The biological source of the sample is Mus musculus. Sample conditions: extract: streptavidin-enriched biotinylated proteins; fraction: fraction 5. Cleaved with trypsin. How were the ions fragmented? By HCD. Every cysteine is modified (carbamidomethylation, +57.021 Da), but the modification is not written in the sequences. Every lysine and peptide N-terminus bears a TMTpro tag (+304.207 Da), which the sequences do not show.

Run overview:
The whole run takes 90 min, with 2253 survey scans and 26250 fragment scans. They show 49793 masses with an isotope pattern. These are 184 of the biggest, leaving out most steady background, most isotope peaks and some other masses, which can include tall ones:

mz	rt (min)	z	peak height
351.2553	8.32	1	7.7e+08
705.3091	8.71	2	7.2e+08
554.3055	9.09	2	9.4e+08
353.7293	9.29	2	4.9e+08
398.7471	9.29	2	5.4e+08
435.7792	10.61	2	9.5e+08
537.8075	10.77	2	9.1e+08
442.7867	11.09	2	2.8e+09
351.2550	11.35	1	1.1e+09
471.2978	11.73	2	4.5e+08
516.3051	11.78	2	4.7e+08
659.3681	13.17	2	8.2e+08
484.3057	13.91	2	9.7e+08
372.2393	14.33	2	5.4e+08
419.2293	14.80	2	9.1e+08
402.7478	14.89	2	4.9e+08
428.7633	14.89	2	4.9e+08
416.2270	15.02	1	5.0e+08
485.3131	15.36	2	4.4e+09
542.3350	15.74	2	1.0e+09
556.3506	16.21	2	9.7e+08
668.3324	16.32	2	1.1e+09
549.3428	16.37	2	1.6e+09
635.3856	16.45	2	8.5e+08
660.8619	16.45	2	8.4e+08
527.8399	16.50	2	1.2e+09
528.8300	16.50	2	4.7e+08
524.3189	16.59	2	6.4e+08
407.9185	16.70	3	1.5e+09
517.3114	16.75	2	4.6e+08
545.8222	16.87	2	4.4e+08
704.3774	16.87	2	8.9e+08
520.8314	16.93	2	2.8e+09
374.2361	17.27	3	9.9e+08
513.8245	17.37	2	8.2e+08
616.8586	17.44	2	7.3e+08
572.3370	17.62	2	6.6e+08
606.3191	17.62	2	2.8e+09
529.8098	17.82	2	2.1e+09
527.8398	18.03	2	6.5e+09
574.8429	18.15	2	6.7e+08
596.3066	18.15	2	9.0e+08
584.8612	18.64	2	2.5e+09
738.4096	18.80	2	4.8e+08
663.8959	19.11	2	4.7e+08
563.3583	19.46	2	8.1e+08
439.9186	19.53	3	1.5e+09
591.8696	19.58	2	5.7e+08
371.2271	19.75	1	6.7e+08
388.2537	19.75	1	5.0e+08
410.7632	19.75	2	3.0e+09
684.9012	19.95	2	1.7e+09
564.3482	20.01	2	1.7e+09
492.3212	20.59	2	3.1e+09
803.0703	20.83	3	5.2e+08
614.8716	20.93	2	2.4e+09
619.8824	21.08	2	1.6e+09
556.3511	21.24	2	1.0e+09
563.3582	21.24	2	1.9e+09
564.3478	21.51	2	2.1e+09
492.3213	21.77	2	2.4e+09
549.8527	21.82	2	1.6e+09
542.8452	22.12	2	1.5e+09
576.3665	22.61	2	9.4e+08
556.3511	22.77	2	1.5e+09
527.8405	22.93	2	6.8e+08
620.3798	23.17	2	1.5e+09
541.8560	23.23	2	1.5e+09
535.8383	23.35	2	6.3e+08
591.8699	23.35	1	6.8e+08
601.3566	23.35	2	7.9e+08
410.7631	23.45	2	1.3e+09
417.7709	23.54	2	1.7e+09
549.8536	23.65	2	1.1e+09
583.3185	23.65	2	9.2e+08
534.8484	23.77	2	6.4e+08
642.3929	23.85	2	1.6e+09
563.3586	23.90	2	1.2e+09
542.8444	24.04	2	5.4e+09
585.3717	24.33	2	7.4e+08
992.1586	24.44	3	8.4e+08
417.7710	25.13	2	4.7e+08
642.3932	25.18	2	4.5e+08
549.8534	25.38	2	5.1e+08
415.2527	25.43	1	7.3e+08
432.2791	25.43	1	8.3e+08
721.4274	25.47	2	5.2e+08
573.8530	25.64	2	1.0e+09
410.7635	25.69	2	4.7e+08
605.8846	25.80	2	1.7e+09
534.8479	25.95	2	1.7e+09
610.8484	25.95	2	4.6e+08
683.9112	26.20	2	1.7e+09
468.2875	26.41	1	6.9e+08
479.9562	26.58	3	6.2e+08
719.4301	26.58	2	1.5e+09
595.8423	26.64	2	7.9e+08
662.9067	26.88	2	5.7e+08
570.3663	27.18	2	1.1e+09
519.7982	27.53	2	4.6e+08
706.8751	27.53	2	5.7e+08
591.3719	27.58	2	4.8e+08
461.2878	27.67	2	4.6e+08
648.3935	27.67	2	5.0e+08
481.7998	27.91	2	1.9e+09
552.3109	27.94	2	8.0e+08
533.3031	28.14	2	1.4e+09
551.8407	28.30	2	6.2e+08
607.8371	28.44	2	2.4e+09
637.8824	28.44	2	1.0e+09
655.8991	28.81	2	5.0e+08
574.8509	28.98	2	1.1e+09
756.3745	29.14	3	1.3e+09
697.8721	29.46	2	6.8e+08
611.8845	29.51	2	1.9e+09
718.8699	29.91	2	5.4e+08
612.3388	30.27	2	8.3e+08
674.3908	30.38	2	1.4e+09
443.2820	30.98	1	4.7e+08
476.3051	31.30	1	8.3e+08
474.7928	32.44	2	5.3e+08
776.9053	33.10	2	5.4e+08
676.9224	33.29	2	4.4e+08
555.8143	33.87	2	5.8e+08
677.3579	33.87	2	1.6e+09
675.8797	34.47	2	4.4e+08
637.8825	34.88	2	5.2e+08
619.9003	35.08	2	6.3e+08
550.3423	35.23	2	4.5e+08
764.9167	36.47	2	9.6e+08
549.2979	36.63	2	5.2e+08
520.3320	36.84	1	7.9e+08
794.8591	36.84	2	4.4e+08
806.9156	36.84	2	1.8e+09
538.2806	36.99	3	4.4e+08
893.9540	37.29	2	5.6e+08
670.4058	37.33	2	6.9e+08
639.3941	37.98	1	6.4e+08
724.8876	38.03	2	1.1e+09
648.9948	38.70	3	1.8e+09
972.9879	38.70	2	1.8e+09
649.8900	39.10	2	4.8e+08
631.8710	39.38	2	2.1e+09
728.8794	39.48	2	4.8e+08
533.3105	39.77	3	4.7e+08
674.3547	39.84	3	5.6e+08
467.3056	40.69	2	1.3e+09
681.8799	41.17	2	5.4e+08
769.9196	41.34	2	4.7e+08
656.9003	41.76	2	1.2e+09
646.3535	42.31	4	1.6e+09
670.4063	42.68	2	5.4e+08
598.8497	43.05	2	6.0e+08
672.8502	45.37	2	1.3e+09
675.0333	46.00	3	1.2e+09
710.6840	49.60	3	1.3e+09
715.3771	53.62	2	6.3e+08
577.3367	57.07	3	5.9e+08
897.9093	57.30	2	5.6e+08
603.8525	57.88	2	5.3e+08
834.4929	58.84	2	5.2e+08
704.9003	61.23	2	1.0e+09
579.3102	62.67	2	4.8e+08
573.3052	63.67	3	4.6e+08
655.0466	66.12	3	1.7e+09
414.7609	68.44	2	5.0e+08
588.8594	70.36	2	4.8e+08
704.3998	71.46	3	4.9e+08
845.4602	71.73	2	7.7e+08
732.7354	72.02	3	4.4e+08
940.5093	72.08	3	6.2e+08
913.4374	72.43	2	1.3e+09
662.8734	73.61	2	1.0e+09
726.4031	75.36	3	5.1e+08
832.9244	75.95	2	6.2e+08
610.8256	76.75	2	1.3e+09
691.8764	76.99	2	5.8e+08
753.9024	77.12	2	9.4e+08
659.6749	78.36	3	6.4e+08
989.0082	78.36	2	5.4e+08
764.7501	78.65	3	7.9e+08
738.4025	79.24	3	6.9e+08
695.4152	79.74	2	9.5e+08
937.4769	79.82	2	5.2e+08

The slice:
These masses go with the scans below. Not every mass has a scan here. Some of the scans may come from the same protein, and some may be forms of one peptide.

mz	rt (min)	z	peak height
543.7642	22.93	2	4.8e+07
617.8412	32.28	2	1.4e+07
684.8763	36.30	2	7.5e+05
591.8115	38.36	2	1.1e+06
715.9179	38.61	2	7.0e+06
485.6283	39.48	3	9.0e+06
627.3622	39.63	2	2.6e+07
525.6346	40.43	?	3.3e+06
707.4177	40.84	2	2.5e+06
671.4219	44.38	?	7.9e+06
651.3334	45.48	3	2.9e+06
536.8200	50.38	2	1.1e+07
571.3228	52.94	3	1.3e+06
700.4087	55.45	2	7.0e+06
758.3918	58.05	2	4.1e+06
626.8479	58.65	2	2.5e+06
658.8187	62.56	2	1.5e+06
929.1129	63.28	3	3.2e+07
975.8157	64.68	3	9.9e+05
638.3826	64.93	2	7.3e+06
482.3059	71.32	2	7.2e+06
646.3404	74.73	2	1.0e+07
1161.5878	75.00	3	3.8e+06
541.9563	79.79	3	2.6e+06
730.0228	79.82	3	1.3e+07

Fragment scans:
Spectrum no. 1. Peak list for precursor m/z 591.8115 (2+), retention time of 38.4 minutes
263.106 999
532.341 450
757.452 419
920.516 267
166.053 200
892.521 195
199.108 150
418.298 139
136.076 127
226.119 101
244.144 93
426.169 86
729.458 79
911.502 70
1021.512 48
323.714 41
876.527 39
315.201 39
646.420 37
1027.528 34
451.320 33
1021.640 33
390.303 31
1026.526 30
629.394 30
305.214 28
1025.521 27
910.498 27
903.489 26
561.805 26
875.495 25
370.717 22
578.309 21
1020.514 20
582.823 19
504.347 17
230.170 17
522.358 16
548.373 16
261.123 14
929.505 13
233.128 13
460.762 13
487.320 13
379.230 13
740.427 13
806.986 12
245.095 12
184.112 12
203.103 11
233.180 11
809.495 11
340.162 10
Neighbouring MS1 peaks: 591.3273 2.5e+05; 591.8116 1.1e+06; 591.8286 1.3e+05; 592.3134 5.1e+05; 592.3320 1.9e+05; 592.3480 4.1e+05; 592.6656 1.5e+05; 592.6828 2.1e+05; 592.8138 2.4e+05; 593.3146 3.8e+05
Annotation:
- y1, 166.053
- y2, 263.106
- y3, 426.169
- b1, 418.298
- b2, 532.341
- b3, 629.394
- b4, 757.452
- b5, 920.516
- y2-CH4SO, 199.108
- y2-H2O, 245.095
- b4-NH3, 740.427
- b5-NH3, 903.489
- a1, 390.303
- a2, 504.347
- a4, 729.458
- a5, 892.521
- internal-PQ, 226.119
- internal-YP-CO, 233.128
- internal-YP, 261.123
- internal-NPQ, 340.162
- immonium Y, 136.076
- tag ion, 305.214
Peptide call: LNPQYPM(ox)
Estimated probability: 99%
From: Serine/threonine-protein phosphatase 2A 56 kDa regulatory subunit (Ppp2r5d, Q7TNL5)

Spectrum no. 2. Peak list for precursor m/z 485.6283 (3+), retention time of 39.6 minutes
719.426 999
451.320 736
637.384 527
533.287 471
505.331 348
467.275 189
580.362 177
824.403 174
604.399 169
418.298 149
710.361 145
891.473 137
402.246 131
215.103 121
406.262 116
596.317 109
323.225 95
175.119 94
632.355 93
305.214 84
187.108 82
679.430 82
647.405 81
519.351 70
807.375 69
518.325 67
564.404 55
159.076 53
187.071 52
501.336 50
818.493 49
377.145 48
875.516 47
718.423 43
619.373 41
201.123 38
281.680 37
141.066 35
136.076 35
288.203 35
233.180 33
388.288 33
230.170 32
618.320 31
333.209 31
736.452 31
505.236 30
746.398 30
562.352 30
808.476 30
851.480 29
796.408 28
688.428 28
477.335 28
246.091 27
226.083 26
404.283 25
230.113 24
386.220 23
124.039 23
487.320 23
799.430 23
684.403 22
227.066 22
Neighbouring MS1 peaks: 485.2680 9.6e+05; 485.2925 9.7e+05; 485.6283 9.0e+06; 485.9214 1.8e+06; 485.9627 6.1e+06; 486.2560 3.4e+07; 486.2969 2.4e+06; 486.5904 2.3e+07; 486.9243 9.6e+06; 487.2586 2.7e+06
Annotation:
- y1, 451.320
- y2, 580.362
- y3, 637.384
- y4, 736.452
- y5, 851.480
- b1, 406.262
- b2, 505.331
- b3, 604.399
- b4, 719.426
- b5, 818.493
- b6, 875.516
- y2-H2O, 562.352
- y2-H2O++, 281.680
- y3-H2O, 619.373
- b2-H2O, 487.320
- a2, 477.335
- internal-GE-CO, 159.076
- internal-GE, 187.071
- internal-VD-CO, 187.108
- internal-VD, 215.103
- tag ion, 305.214
Peptide call: TVVDVGEK
Estimated probability: 99%
From: Tetratricopeptide repeat protein 7B (Ttc7b, E9Q6P5)
Probably co-isolated: YENNVMNIR/3 at m/z 486.26, with y1 175.119, y2 288.203, y3 402.246, y4 533.287, y5 632.355, y6 746.398

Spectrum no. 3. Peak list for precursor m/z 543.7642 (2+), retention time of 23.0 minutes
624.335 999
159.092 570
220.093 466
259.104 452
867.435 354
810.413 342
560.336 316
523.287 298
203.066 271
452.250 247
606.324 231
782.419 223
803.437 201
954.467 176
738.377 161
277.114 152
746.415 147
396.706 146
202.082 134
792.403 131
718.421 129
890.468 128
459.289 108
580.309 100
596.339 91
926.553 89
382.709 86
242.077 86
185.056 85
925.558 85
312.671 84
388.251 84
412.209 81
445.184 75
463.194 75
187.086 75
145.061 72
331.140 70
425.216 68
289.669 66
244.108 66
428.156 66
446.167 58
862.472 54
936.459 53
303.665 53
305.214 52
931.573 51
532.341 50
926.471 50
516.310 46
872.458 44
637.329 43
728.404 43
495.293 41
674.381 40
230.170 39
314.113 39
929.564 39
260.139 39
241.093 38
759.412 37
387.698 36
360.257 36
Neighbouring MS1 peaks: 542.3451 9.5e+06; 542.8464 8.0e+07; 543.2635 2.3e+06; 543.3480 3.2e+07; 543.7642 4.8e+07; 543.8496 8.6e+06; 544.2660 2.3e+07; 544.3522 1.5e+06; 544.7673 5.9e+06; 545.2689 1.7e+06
Annotation:
- y2, 220.093
- y3, 277.114
- y4, 463.194
- b1, 452.250
- b2, 523.287
- b3, 624.335
- b4, 810.413
- b5, 867.435
- b6, 954.467
- y2-H2O, 202.082
- y2-NH3, 203.066
- y3-H2O, 259.104
- y4-H2O, 445.184
- y4-NH3, 446.167
- b2-CH4SO, 459.289
- b3-CH4SO, 560.336
- b3-H2O, 606.324
- b4-CH4SO, 746.415
- b4-H2O, 792.403
- b5-CH4SO, 803.437
- b6-CH4SO, 890.468
- b6-H2O, 936.459
- a2, 495.293
- a3, 596.339
- a4, 782.419
- a6, 926.471
- internal-GS, 145.061
- internal-WG, 244.108
- internal-WGS, 331.140
- immonium W, 159.092
- tag ion, 305.214
Peptide call: M(ox)ATWGSN
Estimated probability: 99%
From: Glutathione S-transferase Mu 7 (Gstm7, Q80W21)

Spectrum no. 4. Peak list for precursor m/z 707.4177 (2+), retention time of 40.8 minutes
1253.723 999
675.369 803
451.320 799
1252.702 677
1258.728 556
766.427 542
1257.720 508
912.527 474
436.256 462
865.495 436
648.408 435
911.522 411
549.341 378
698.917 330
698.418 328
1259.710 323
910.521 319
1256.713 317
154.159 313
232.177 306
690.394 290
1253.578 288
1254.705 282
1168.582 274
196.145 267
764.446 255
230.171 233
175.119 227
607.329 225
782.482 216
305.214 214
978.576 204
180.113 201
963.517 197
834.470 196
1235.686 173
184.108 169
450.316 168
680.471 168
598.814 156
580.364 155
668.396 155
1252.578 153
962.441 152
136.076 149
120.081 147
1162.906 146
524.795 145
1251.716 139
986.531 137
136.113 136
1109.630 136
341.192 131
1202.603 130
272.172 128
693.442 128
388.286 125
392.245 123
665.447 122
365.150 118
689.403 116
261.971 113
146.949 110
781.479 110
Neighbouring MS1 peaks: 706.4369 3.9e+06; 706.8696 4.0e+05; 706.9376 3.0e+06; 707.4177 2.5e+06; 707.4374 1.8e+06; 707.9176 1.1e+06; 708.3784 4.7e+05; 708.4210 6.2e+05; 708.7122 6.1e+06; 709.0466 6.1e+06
Annotation:
- y1, 451.320
- y2, 580.364
- y4, 766.427
- y5, 865.495
- y6, 978.576
- b1, 436.256
- b2, 549.341
- b3, 648.408
- b5, 834.470
- b6, 963.517
- parent-H2O++, 698.418
- tag ion, 305.214
- parent-H2O++ isotope, 698.917
Peptide call: MIVGEEK
Estimated probability: 90%
From: Metal transporter CNNM2 (Cnnm2, Q3TWN3)

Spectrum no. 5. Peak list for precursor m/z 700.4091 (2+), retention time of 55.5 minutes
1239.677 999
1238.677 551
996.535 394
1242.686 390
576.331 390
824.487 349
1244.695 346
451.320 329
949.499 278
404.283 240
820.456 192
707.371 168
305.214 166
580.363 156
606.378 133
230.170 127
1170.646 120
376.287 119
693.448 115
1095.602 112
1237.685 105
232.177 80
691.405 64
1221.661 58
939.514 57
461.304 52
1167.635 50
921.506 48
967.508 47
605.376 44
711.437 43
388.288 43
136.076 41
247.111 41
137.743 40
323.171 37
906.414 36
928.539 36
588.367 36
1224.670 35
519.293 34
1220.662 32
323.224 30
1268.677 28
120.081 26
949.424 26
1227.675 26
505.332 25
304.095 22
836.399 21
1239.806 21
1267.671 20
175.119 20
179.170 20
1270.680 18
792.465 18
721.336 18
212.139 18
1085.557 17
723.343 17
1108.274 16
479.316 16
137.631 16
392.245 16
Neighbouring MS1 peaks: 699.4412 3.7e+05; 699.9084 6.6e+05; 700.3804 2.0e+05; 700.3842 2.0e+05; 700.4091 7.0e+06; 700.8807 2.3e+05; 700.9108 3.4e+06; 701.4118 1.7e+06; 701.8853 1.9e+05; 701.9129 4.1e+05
Annotation:
- y1, 451.320
- y2, 580.363
- y3, 693.448
- y4, 824.487
- y5, 939.514
- y6, 996.535
- b1, 404.283
- b2, 461.304
- b3, 576.331
- b4, 707.371
- b5, 820.456
- b6, 949.499
- y5-H2O, 921.506
- a1, 376.287
- a5, 792.465
- parent-H2O++, 691.405
- internal-GDM, 304.095
- tag ion, 305.214
Peptide call: VGDMLEK
Estimated probability: 99%
From: PCI domain-containing protein 2 (Pcid2, Q8BFV2)

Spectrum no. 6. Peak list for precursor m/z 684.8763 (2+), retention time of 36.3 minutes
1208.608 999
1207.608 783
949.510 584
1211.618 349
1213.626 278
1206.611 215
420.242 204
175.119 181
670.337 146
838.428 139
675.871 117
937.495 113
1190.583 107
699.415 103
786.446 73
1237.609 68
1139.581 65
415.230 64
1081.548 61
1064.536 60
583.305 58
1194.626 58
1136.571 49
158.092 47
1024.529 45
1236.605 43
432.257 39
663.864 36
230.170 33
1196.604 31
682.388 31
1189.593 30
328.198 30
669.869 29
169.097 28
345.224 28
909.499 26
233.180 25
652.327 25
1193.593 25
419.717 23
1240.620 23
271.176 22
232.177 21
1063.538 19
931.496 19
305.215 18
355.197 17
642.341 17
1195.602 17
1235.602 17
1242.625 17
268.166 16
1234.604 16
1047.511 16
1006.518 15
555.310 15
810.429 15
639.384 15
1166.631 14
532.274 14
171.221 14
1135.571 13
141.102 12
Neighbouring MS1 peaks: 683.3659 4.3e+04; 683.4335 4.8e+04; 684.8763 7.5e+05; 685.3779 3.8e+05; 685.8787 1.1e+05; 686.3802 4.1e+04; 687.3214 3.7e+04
Annotation:
- y1, 175.119
- y3, 345.224
- y4, 432.257
- y7, 699.415
- y8, 786.446
- y9, 949.510
- b1, 420.242
- b2, 583.305
- b3, 670.337
- b5, 838.428
- b6, 937.495
- b7, 1024.529
- b8, 1081.548
- b9, 1194.626
- y1-NH3, 158.092
- y2-NH3, 271.176
- y3-NH3, 328.198
- y4-NH3, 415.230
- y7-NH3, 682.388
- y9-H2O, 931.496
- b3-H2O, 652.327
- b7-H2O, 1006.518
- b8-H2O, 1063.538
- a2, 555.310
- a3, 642.341
- a5, 810.429
- a6, 909.499
- a9, 1166.631
- parent-H2O++, 675.871
- internal-PAV, 268.166
- internal-SPAV, 355.197
- tag ion, 305.215
Peptide call: DYSPAVSGLR
Estimated probability: 99%
From: Microtubule-associated serine/threonine-protein kinase 1 (Mast1, Q9R1L5)

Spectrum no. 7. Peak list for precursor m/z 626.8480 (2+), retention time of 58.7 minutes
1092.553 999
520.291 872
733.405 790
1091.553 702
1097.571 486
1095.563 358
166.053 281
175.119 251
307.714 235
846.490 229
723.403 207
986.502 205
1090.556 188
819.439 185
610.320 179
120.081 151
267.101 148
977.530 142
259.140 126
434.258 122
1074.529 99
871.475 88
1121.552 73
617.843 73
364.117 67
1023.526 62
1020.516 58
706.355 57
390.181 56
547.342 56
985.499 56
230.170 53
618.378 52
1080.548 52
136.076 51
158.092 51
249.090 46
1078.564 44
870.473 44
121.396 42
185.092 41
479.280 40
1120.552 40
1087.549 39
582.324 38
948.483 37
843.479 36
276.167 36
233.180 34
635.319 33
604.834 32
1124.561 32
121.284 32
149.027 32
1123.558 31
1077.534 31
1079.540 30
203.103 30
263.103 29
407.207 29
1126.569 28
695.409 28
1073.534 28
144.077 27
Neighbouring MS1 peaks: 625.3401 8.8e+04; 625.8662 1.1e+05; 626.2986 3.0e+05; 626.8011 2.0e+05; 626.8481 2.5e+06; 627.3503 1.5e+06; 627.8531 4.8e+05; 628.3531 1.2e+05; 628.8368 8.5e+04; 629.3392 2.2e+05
Annotation:
- y1, 175.119
- y2, 276.167
- y3, 407.207
- y4, 520.291
- y5, 635.319
- y6, 706.355
- y7, 819.439
- b1, 434.258
- b2, 547.342
- b3, 618.378
- b4, 733.405
- b5, 846.490
- b6, 977.530
- y1-NH3, 158.092
- y2-NH3, 259.140
- y3-NH3, 390.181
- parent-H2O++, 617.843
Peptide call: ELADLMTR
Estimated probability: 99%
From: Tyrosine-protein kinase JAK1 (Jak1, P52332)

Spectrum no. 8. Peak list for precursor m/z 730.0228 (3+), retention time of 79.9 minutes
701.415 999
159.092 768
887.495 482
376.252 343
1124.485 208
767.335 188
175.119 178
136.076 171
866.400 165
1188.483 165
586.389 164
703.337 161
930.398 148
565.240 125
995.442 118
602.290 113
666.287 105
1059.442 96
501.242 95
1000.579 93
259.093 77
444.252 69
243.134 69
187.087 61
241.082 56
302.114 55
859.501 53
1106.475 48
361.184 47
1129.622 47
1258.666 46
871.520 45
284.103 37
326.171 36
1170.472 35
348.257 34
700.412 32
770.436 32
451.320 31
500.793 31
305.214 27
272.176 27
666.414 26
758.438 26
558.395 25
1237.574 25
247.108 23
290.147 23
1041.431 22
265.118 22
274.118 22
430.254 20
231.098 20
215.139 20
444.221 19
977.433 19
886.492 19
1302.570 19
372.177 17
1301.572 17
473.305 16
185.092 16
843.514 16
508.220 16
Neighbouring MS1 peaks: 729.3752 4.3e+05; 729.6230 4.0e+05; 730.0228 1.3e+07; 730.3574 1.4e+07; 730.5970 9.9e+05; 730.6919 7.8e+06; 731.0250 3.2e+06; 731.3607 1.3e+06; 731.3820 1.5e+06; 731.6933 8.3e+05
Annotation:
- y1, 175.119
- y2, 290.147
- y3, 361.184
- y4, 508.220
- y5, 565.240
- y6, 666.287
- y7, 767.335
- y8, 930.398
- y9, 1059.442
- y10, 1188.483
- y11, 1301.572
- b1, 376.252
- b2, 473.305
- b3, 586.389
- b4, 701.415
- b5, 887.495
- b6, 1000.579
- b7, 1129.622
- b8, 1258.666
- y4-CH4SO, 444.221
- y5-CH4SO, 501.242
- y5-H2O++, 274.118
- y6-CH4SO, 602.290
- y7-CH4SO, 703.337
- y8-CH4SO, 866.400
- y9-CH4SO, 995.442
- y9-H2O, 1041.431
- y10-CH4SO, 1124.485
- y10-H2O, 1170.472
- y11-CH4SO, 1237.574
- a1, 348.257
- a3, 558.395
- a5, 859.501
- internal-IE-CO, 215.139
- internal-EE-CO, 231.098
- internal-EE-H2O, 241.082
- internal-IE, 243.134
- internal-YT-H2O, 247.108
- internal-EE, 259.093
- internal-YT, 265.118
- internal-DW, 302.114
- internal-PID, 326.171
- internal-IEE, 372.177
- immonium Y, 136.076
- immonium W, 159.092
- tag ion, 305.214
- y11 isotope, 1302.570
Peptide call: APIDWIEEYTTGM(ox)ADR
Estimated probability: 99%
From: Alpha-1,3/1,6-mannosyltransferase ALG2 (Alg2, Q9DBE8)

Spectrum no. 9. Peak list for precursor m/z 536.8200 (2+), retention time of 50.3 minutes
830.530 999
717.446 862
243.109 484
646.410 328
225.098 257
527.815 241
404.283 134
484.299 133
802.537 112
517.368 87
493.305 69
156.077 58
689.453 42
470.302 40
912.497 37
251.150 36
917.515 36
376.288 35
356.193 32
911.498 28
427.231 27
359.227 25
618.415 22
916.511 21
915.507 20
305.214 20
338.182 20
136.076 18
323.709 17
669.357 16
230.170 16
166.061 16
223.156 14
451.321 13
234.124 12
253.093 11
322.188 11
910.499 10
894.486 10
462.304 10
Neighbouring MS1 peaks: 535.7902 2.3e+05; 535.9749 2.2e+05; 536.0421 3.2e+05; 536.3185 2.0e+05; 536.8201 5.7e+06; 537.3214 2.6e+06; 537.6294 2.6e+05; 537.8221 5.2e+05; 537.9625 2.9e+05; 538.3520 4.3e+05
Annotation:
- y2, 243.109
- y3, 356.193
- y4, 427.231
- y6, 669.357
- b1, 404.283
- b2, 517.368
- b3, 646.410
- b4, 717.446
- b5, 830.530
- b6++, 484.299
- y2-H2O, 225.098
- y3-H2O, 338.182
- a1, 376.288
- a3, 618.415
- a4, 689.453
- a5, 802.537
- parent-H2O++, 527.815
- internal-LH-CO, 223.156
- internal-LH, 251.150
- internal-ALH, 322.188
- tag ion, 305.214
Peptide call: VLEALHS
Estimated probability: 99%
From: Carbonic anhydrase 2 (Ca2, P00920) (or a close relative)

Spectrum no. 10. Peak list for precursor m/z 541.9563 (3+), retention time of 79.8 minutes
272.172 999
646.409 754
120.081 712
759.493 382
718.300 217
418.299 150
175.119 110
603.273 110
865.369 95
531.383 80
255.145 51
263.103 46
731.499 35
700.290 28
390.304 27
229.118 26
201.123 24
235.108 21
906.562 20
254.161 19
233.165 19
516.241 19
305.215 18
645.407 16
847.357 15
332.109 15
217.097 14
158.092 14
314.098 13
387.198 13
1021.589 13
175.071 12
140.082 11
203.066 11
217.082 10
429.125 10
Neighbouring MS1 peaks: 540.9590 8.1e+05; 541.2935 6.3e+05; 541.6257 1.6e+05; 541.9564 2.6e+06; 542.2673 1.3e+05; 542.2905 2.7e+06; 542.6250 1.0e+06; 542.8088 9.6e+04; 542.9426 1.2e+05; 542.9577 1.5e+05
Annotation:
- y1, 175.119
- y2, 272.172
- y3, 387.198
- y4, 516.241
- y5, 603.273
- y6, 718.300
- y7, 865.369
- b1, 418.299
- b2, 531.383
- b3, 646.409
- b4, 759.493
- b5, 906.562
- b6, 1021.589
- y1-NH3, 158.092
- y2-H2O, 254.161
- y2-NH3, 255.145
- y6-H2O, 700.290
- y7-H2O, 847.357
- a1, 390.304
- a4, 731.499
- internal-DS-CO, 175.071
- internal-LD-CO, 201.123
- internal-DS, 203.066
- internal-SE, 217.082
- internal-LD, 229.118
- internal-FD-CO, 235.108
- internal-FD, 263.103
- internal-DSE-H2O, 314.098
- internal-DSE, 332.109
- immonium F, 120.081
- tag ion, 305.215
Peptide call: LLDLFDSEDPR
Estimated probability: 99%
From: Serine/threonine-protein phosphatase 2A 56 kDa regulatory subunit (Ppp2r5d, Q7TNL5)

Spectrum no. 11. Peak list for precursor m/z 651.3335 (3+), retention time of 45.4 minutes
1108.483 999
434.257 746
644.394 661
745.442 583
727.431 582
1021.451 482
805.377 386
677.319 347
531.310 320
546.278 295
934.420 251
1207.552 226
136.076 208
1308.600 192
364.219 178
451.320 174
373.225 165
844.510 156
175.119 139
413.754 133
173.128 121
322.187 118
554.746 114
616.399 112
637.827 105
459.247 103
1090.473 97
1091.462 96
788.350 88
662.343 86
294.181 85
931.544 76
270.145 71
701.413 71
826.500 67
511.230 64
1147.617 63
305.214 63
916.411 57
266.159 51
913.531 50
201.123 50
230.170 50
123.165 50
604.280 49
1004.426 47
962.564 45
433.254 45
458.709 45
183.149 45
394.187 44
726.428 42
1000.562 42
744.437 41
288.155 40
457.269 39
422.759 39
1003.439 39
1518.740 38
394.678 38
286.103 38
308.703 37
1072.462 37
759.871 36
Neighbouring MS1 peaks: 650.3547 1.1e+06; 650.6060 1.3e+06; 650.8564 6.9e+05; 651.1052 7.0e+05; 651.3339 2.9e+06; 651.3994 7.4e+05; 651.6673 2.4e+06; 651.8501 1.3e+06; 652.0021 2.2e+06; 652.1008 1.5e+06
Annotation:
- y1, 175.119
- y2, 322.187
- y3, 459.247
- y4, 546.278
- y5, 677.319
- y6, 805.377
- y7, 934.420
- y8, 1021.451
- y8++, 511.230
- y9, 1108.483
- y9++, 554.746
- y10, 1207.552
- y10++, 604.280
- y11, 1308.600
- y13, 1518.740
- y13++, 759.871
- b1, 434.257
- b2, 531.310
- b3, 644.394
- b4, 745.442
- b5, 844.510
- b6, 931.544
- b8, 1147.617
- y6-NH3, 788.350
- y6-H2O++, 394.187
- y6-NH3++, 394.678
- y7-H2O, 916.411
- y7-H2O++, 458.709
- y8-H2O, 1003.439
- y8-NH3, 1004.426
- y9-H2O, 1090.473
- y9-NH3, 1091.462
- b4-H2O, 727.431
- b5-H2O, 826.500
- b6-H2O, 913.531
- b7-H2O, 1000.562
- a3, 616.399
- internal-TV-CO, 173.128
- internal-TV, 201.123
- internal-TVS-H2O, 270.145
- internal-TVS, 288.155
- tag ion, 305.214
Peptide call: EPITVSSEQMSHFR
Estimated probability: 99%
From: Carbonic anhydrase 2 (Ca2, P00920)

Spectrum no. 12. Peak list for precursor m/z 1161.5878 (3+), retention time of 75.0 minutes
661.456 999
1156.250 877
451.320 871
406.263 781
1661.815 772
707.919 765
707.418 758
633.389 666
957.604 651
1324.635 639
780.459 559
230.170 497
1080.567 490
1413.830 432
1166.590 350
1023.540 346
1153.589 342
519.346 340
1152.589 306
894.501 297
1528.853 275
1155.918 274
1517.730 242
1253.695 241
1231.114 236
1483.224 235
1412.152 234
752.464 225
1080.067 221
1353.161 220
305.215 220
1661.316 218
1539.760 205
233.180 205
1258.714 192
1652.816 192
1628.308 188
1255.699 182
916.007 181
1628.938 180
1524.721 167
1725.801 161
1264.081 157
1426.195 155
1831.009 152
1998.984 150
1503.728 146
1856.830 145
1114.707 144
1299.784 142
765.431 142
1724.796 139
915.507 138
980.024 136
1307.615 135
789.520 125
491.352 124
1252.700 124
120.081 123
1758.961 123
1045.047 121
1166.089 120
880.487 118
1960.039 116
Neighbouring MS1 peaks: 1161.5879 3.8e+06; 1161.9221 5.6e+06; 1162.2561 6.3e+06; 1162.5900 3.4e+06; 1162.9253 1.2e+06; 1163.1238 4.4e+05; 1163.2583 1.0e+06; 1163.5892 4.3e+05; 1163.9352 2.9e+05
Annotation:
- y1, 451.320
- y3, 661.456
- y4, 789.520
- y6, 957.604
- y8, 1299.784
- y9, 1413.830
- y9++, 707.418
- y10, 1528.853
- y12, 1758.961
- y13++, 915.507
- y14++, 980.024
- y16++, 1080.067
- y18++, 1166.089
- b1, 406.263
- b2, 519.346
- b3, 633.389
- b4, 780.459
- b5, 894.501
- b6, 1023.540
- b7, 1152.589
- b9, 1324.635
- b11, 1524.721
- b13, 1724.796
- b9-NH3, 1307.615
- a2, 491.352
- a4, 752.464
- parent-NH3+++, 1155.918
- immonium F, 120.081
- tag ion, 305.215
- y9++ isotope, 707.919
- y13++ isotope, 916.007
- y16++ isotope, 1080.567
- b7 isotope, 1153.589
- parent-NH3+++ isotope, 1156.250
- b13 isotope, 1725.801
Peptide call: TLNFNEEGDAEEAMVDNWRPAQPLK
Estimated probability: 99%
From: Carbonic anhydrase 2 (Ca2, P00920)

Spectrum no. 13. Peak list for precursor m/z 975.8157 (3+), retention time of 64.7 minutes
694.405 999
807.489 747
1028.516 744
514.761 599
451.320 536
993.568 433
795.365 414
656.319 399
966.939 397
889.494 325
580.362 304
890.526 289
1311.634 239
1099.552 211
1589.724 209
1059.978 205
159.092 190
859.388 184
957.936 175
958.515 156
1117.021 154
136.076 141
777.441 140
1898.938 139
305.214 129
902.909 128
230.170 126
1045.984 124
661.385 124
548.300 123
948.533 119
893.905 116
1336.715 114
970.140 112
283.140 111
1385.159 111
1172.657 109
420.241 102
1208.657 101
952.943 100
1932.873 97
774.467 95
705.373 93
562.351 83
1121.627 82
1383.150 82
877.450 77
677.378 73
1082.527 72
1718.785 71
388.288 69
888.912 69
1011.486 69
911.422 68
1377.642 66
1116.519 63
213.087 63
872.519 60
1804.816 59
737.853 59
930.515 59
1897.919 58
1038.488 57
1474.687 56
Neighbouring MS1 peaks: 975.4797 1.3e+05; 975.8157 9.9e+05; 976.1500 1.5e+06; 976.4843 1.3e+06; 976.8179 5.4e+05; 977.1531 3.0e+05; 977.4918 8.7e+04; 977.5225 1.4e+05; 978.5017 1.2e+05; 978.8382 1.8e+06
Annotation:
- y1, 451.320
- y2, 580.362
- y3, 694.405
- y4, 807.489
- y5, 993.568
- y6, 1121.627
- y7, 1208.657
- y8, 1336.715
- y13, 1897.919
- b6, 1028.516
- b6++, 514.761
- b7, 1099.552
- b9, 1311.634
- b9++, 656.319
- b10, 1474.687
- b10++, 737.853
- b11, 1589.724
- b11++, 795.365
- b12++, 859.388
- b13, 1804.816
- b13++, 902.909
- b14, 1932.873
- b14++, 966.939
- b15++, 1059.978
- b16++, 1116.519
- y2-H2O, 562.351
- y3-NH3, 677.378
- b6-NH3, 1011.486
- b7-NH3, 1082.527
- b13-H2O++, 893.905
- b14-H2O++, 957.936
- parent-NH3+++, 970.140
- internal-PD, 213.087
- immonium Y, 136.076
- immonium W, 159.092
- tag ion, 305.214
- b16++ isotope, 1117.021
Peptide call: RYTMGDAPDYDQSQWLNEK
Estimated probability: 99%
From: Glutathione S-transferase Mu 7 (Gstm7, Q80W21)

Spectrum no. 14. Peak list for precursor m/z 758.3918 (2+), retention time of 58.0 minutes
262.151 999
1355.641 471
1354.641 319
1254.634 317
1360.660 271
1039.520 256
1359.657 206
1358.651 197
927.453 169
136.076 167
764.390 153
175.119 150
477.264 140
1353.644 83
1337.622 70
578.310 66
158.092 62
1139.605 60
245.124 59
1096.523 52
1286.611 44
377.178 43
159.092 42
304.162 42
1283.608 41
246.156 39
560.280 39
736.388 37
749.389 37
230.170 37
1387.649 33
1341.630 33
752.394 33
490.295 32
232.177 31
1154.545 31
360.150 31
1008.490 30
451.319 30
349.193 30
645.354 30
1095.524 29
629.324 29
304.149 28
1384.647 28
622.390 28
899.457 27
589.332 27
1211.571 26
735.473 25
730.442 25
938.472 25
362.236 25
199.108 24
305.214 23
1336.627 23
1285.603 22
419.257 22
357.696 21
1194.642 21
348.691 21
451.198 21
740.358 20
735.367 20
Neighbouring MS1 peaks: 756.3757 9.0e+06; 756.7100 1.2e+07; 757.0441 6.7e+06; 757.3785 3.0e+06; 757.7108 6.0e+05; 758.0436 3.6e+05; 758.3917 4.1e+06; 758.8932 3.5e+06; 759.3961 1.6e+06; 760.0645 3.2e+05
Annotation:
- y1, 175.119
- y2, 262.151
- y3, 377.178
- y5, 589.332
- y6, 752.394
- y7, 938.472
- y8, 1039.520
- y9, 1154.545
- b1, 362.236
- b2, 477.264
- b3, 578.310
- b4, 764.390
- b5, 927.453
- b7, 1139.605
- b8, 1254.634
- y1-NH3, 158.092
- y2-NH3, 245.124
- y3-NH3, 360.150
- y6-NH3, 735.367
- a5, 899.457
- parent-H2O++, 749.389
- internal-TWY, 451.198
- immonium Y, 136.076
- immonium W, 159.092
- tag ion, 305.214
Peptide call: GDTWYLVDSR
Estimated probability: 99%
From: Ubiquitin carboxyl-terminal hydrolase 15 (Usp15, Q8R5H1)

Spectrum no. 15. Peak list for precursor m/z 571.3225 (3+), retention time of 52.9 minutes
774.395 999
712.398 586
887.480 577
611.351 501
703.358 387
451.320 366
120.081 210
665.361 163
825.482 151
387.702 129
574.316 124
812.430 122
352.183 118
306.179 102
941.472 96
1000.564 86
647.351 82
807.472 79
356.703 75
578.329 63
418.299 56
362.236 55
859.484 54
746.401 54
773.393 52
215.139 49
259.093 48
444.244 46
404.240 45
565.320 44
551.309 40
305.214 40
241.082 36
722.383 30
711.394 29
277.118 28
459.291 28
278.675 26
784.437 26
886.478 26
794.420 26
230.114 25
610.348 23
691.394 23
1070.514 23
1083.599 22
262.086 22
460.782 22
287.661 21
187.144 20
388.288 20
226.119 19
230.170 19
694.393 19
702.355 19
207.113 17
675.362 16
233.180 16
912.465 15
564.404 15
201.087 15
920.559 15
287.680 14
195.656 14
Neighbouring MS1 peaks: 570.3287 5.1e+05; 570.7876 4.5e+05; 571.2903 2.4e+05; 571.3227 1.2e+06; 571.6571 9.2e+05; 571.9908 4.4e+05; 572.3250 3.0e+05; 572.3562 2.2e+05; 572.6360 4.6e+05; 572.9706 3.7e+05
Annotation:
- y1, 451.320
- y2, 611.351
- y2++, 306.179
- y3, 712.398
- y3++, 356.703
- y4, 825.482
- b1, 362.236
- b2, 459.291
- b3, 574.316
- b4, 703.358
- b5, 774.395
- b6, 887.480
- b7, 1000.564
- y3-H2O, 694.393
- y4-H2O, 807.472
- y4-H2O++, 404.240
- y5-H2O, 920.559
- y5-H2O++, 460.782
- b8-H2O, 1083.599
- a4, 675.362
- a5, 746.401
- a6, 859.484
- parent-H2O+++, 565.320
- internal-LT-CO, 187.144
- internal-EA, 201.087
- internal-LT, 215.139
- internal-TC, 262.086
- tag ion, 305.214
Peptide call: GPDEALLTCK
Estimated probability: 99%
From: Tetratricopeptide repeat protein 7B (Ttc7b, E9Q6P5)

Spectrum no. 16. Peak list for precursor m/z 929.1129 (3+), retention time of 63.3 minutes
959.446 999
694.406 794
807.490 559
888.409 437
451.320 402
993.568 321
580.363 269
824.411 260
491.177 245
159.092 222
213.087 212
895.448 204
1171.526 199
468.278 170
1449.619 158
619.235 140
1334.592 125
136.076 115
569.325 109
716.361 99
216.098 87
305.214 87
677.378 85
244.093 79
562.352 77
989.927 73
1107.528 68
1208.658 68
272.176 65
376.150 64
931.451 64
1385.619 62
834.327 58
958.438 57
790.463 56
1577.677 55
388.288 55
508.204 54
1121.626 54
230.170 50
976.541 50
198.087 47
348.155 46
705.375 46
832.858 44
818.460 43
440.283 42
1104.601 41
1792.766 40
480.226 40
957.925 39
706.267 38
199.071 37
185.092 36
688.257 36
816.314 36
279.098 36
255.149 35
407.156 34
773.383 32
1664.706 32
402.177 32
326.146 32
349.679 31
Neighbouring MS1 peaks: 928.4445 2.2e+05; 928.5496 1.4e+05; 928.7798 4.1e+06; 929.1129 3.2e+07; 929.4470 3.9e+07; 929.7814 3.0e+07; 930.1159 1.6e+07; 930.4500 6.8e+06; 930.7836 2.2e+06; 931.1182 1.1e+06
Relative to scan 13, the neutral mass is about 140.11 Da lighter. The peaks in common include scan 13's y1, y2, y3, y4, y5, y6 and y7. Moved by the same mass: that scan's b6 to 888.409 (b5 here), b7 to 959.446 (b6 here), b9 to 1171.526 (b8 here), b10 to 1334.592 (b9 here), b11 to 1449.619 (b10 here).
Annotation:
- y1, 451.320
- y2, 580.363
- y3, 694.406
- y4, 807.490
- y5, 993.568
- y6, 1121.626
- y7, 1208.658
- b1, 468.278
- b2, 569.325
- b3, 716.361
- b4, 773.383
- b5, 888.409
- b6, 959.446
- b8, 1171.526
- b9, 1334.592
- b10, 1449.619
- b11, 1577.677
- b12, 1664.706
- b13, 1792.766
- y2-H2O, 562.352
- y3-NH3, 677.378
- y4-NH3, 790.463
- y5-NH3, 976.541
- y6-NH3, 1104.601
- b5-CH4SO, 824.411
- b6-CH4SO, 895.448
- b8-CH4SO, 1107.528
- b10-CH4SO, 1385.619
- a1, 440.283
- a6, 931.451
- internal-PD-CO, 185.092
- internal-QS-H2O, 198.087
- internal-PD, 213.087
- internal-QS, 216.098
- internal-DQ, 244.093
- internal-DY, 279.098
- internal-PDY, 376.150
- internal-SQW, 402.177
- internal-YDQ, 407.156
- internal-PDYD, 491.177
- internal-PDYDQ, 619.235
- internal-PDYDQS, 706.267
- immonium Y, 136.076
- immonium W, 159.092
- tag ion, 305.214
Peptide call: YTM(ox)GDAPDYDQSQWLNEK
Estimated probability: 99%
From: Glutathione S-transferase Mu 7 (Gstm7, Q80W21)

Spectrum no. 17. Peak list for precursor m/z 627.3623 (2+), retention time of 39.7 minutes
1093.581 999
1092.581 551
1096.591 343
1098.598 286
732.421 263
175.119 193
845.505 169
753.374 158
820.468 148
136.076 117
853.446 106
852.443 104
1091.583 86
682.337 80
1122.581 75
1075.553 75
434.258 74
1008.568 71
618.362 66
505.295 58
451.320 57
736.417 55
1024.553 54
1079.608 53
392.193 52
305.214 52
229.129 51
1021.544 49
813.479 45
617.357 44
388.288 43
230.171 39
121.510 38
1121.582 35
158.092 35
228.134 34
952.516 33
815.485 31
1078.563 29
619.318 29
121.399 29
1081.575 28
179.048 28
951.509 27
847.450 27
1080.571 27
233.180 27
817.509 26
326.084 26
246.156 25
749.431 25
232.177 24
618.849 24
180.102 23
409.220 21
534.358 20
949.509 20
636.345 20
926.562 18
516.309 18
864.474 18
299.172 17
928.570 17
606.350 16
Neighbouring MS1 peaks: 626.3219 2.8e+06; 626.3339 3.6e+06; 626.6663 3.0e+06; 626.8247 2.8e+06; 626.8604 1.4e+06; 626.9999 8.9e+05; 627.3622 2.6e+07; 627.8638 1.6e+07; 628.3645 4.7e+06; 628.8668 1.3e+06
Annotation:
- y1, 175.119
- y2, 246.156
- y3, 409.220
- y5, 636.345
- y6, 749.431
- y7, 820.468
- b1, 434.258
- b2, 505.295
- b4, 732.421
- b5, 845.505
- b6, 1008.568
- b7, 1079.608
- y1-NH3, 158.092
- y2-NH3, 229.129
- y3-NH3, 392.193
- y5-NH3, 619.318
- a5, 817.509
- parent-H2O++, 618.362
- parent-NH3++, 618.849
- internal-ALN, 299.172
- immonium Y, 136.076
- tag ion, 305.214
Peptide call: EALNIYAR
Estimated probability: 99%
From: Tetratricopeptide repeat protein 7B (Ttc7b, E9Q6P5)

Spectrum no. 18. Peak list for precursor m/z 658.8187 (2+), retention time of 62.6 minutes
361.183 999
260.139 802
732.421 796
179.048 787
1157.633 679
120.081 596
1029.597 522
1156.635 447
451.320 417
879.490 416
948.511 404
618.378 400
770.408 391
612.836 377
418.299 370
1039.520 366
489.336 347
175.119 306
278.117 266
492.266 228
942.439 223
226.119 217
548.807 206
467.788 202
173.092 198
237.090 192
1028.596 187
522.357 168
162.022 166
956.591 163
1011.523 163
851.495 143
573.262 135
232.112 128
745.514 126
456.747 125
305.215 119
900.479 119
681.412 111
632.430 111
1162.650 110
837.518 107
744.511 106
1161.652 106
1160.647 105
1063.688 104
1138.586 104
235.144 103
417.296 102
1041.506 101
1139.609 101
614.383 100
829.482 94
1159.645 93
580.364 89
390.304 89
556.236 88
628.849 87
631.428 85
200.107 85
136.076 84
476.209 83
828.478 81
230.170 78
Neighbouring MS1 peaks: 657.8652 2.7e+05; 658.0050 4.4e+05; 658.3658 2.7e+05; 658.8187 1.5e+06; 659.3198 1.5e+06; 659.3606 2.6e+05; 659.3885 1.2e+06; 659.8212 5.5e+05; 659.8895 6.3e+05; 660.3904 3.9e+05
Annotation:
- y1, 179.048
- y2, 278.117
- b1, 418.299
- b2, 489.336
- b3, 618.378
- b4, 732.421
- b5, 879.490
- b6, 1039.520
- b7, 1138.586
- a1, 390.304
- a5, 851.495
- a6, 1011.523
- immonium F, 120.081
- tag ion, 305.215
Peptide call: LAENFCVC
Estimated probability: 99%
From: Adenylate kinase 2, mitochondrial (Ak2, Q9WTP6)

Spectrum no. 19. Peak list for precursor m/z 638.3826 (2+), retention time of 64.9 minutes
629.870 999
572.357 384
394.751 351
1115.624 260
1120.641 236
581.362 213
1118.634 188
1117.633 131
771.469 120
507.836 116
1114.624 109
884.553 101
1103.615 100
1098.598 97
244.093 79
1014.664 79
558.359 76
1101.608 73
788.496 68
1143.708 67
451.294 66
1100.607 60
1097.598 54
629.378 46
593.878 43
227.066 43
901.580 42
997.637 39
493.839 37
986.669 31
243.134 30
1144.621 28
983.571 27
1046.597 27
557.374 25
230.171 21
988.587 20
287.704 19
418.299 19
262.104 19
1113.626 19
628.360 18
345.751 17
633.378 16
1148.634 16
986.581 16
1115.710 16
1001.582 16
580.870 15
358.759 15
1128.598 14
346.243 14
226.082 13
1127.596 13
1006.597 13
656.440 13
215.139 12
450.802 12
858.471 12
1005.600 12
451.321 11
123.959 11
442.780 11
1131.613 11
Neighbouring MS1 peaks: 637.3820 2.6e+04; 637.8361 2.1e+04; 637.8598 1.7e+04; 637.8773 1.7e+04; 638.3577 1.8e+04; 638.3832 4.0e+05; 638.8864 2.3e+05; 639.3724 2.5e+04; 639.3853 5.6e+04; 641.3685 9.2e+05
Annotation:
- y2, 262.104
- y7, 858.471
- b1, 418.299
- b4, 788.496
- b4++, 394.751
- b5, 901.580
- b5++, 451.294
- b6, 1014.664
- b6++, 507.836
- b7, 1143.708
- b7++, 572.357
- y2-H2O, 244.093
- b2-NH3, 557.374
- b3-NH3, 656.440
- b4-NH3, 771.469
- b5-NH3, 884.553
- b5-NH3++, 442.780
- b6-NH3, 997.637
- a6, 986.669
- a7, 1115.710
- parent-H2O++, 629.378
- parent-NH3++, 629.870
- internal-LE-CO, 215.139
- internal-LE, 243.134
Peptide call: IRVDILEN
Estimated probability: 95%
From: Glutathione S-transferase Mu 7 (Gstm7, Q80W21) (or a close relative)

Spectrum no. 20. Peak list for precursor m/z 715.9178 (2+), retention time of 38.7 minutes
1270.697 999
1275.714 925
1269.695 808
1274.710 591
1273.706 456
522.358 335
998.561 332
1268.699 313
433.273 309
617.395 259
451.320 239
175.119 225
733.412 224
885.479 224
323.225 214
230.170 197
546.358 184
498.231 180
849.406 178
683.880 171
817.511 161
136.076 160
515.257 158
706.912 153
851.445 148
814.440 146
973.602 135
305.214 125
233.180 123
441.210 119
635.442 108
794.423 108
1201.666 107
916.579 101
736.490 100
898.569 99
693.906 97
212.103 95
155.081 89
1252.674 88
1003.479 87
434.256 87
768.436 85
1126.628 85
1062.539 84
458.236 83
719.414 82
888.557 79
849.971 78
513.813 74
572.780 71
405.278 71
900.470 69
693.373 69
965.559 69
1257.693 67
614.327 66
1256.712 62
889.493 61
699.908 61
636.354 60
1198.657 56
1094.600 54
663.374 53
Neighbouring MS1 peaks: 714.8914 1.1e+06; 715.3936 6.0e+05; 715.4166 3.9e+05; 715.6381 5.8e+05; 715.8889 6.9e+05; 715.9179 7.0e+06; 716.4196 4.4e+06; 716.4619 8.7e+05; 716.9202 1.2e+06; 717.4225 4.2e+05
Annotation:
- y1, 175.119
- y4, 458.236
- y5, 515.257
- y6, 614.327
- y8, 814.440
- y9, 885.479
- y10, 998.561
- b1, 433.273
- b2, 546.358
- b3, 617.395
- b5, 817.511
- b6, 916.579
- b7, 973.602
- b10, 1256.712
- y4-NH3, 441.210
- y5-NH3, 498.231
- b6-H2O, 898.569
- a1, 405.278
- parent-H2O++, 706.912
- internal-GPG, 212.103
- tag ion, 305.214
Peptide call: QLAVTVGPGER
Estimated probability: 99%
From: Immunoglobulin superfamily member 8 (Igsf8, Q8R366)

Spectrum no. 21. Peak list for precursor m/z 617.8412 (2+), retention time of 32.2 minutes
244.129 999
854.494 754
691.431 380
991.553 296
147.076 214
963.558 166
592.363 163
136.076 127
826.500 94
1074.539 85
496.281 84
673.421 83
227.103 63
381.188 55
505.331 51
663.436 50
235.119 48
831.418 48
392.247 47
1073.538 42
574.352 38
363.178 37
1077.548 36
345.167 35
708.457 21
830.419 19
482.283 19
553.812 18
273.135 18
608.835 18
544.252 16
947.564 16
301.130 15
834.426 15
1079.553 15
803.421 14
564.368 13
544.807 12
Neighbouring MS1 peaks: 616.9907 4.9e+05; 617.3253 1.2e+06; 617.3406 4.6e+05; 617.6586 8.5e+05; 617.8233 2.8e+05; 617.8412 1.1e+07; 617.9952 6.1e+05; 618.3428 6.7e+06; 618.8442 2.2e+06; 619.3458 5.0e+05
Annotation:
- y1, 147.076
- y2, 244.129
- y3, 381.188
- y4, 544.252
- b1, 392.247
- b2, 505.331
- b3, 592.363
- b4, 691.431
- b5, 854.494
- b6, 991.553
- b6++, 496.281
- b7++, 544.807
- y2-NH3, 227.103
- y3-H2O, 363.178
- b3-H2O, 574.352
- b4-H2O, 673.421
- a3, 564.368
- a4, 663.436
- a5, 826.500
- a6, 963.558
- parent-H2O++, 608.835
- internal-HP, 235.119
- internal-YH-CO, 273.135
- internal-YH, 301.130
- immonium Y, 136.076
Peptide call: SLSVYHPQ
Estimated probability: 99%
From: Serine/threonine-protein phosphatase 2A 56 kDa regulatory subunit (Ppp2r5d, Q7TNL5)

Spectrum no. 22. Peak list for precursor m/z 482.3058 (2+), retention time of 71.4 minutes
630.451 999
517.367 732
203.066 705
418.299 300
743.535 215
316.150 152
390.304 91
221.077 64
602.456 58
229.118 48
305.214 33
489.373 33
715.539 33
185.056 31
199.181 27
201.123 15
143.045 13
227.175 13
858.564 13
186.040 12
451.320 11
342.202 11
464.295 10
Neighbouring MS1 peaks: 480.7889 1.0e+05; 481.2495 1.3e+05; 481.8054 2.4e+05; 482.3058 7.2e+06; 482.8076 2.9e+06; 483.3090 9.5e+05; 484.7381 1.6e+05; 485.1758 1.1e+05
Annotation: nothing assigned
Peptide call: unidentified

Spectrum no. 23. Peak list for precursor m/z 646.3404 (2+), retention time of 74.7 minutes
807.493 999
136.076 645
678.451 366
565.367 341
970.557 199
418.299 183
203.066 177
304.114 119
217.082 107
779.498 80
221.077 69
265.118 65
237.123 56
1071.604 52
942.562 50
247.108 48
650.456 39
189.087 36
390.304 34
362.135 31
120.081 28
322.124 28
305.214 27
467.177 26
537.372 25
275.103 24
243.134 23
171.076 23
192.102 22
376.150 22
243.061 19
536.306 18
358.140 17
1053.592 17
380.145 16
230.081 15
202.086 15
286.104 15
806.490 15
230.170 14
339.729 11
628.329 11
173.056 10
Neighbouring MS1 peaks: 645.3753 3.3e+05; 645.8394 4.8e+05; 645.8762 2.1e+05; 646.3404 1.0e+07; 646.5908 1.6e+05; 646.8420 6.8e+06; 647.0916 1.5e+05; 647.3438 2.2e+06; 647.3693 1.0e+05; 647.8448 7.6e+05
Annotation:
- y2, 221.077
- y3, 322.124
- b1, 418.299
- b2, 565.367
- b3, 678.451
- b4, 807.493
- b5, 970.557
- b6, 1071.604
- y2-H2O, 203.066
- y3-H2O, 304.114
- y4-H2O, 467.177
- b6-H2O, 1053.592
- a1, 390.304
- a2, 537.372
- a3, 650.456
- a4, 779.498
- a5, 942.562
- internal-TD-CO, 189.087
- internal-TD, 217.082
- internal-YT-CO, 237.123
- internal-LE, 243.134
- internal-YT-H2O, 247.108
- internal-YT, 265.118
- internal-YTD-H2O, 362.135
- internal-YTD, 380.145
- immonium F, 120.081
- immonium Y, 136.076
- tag ion, 305.214
Peptide call: LFLEYTDS
Estimated probability: 99%
From: Glutathione S-transferase Mu 7 (Gstm7, Q80W21)

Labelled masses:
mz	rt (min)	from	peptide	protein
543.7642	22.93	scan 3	M(ox)ATWGSN	Gstm7
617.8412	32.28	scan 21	SLSVYHPQ	Ppp2r5d
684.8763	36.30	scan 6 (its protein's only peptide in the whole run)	DYSPAVSGLR	Mast1 (rests on one peptide)
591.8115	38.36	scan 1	LNPQYPM(ox)	Ppp2r5d
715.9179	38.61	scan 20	QLAVTVGPGER	Igsf8
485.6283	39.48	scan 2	TVVDVGEK	Ttc7b
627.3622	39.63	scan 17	EALNIYAR	Ttc7b
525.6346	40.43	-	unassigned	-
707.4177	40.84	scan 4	MIVGEEK	Cnnm2
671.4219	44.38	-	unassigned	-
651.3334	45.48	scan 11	EPITVSSEQMSHFR	Ca2
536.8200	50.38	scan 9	VLEALHS	Ca2 (or a close relative)
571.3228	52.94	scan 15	GPDEALLTCK	Ttc7b
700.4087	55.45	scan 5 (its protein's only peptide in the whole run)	VGDMLEK	Pcid2 (rests on one peptide)
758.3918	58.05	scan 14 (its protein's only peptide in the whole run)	GDTWYLVDSR	Usp15 (rests on one peptide)
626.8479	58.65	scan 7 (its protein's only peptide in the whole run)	ELADLMTR	Jak1 (rests on one peptide)
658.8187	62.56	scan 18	LAENFCVC	Ak2
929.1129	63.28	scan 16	YTM(ox)GDAPDYDQSQWLNEK	Gstm7
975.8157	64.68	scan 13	RYTMGDAPDYDQSQWLNEK	Gstm7
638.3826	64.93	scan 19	IRVDILEN	Gstm7 (or a close relative)
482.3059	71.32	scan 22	unassigned	-
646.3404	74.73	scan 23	LFLEYTDS	Gstm7
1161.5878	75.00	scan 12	TLNFNEEGDAEEAMVDNWRPAQPLK	Ca2
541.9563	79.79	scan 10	LLDLFDSEDPR	Ppp2r5d
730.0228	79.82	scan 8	APIDWIEEYTTGM(ox)ADR	Alg2

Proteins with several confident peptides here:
- Scans 1, 10 and 21: 3 peptides of Serine/threonine-protein phosphatase 2A 56 kDa regulatory subunit (Ppp2r5d, Q7TNL5). These scans cover residues 236-246, 328-335 and 508-514 of its 595 residues.
- Scans 2, 15 and 17: 3 peptides of Tetratricopeptide repeat protein 7B (Ttc7b, E9Q6P5). These scans cover residues 115-122, 457-464 and 598-607 of its 843 residues.
- Scans 3, 13, 16, 19 and 23: 5 peptides of Glutathione S-transferase Mu 7 (Gstm7, Q80W21). These scans cover residues 19-26, 32-50, 95-102 and 212-218 of its 218 residues. 1 of the peptides could also come from a close relative.
- Scans 9, 11 and 12: 3 peptides of Carbonic anhydrase 2 (Ca2, P00920). These scans cover residues 159-165 and 213-251 of its 260 residues. 1 of the peptides could also come from a close relative.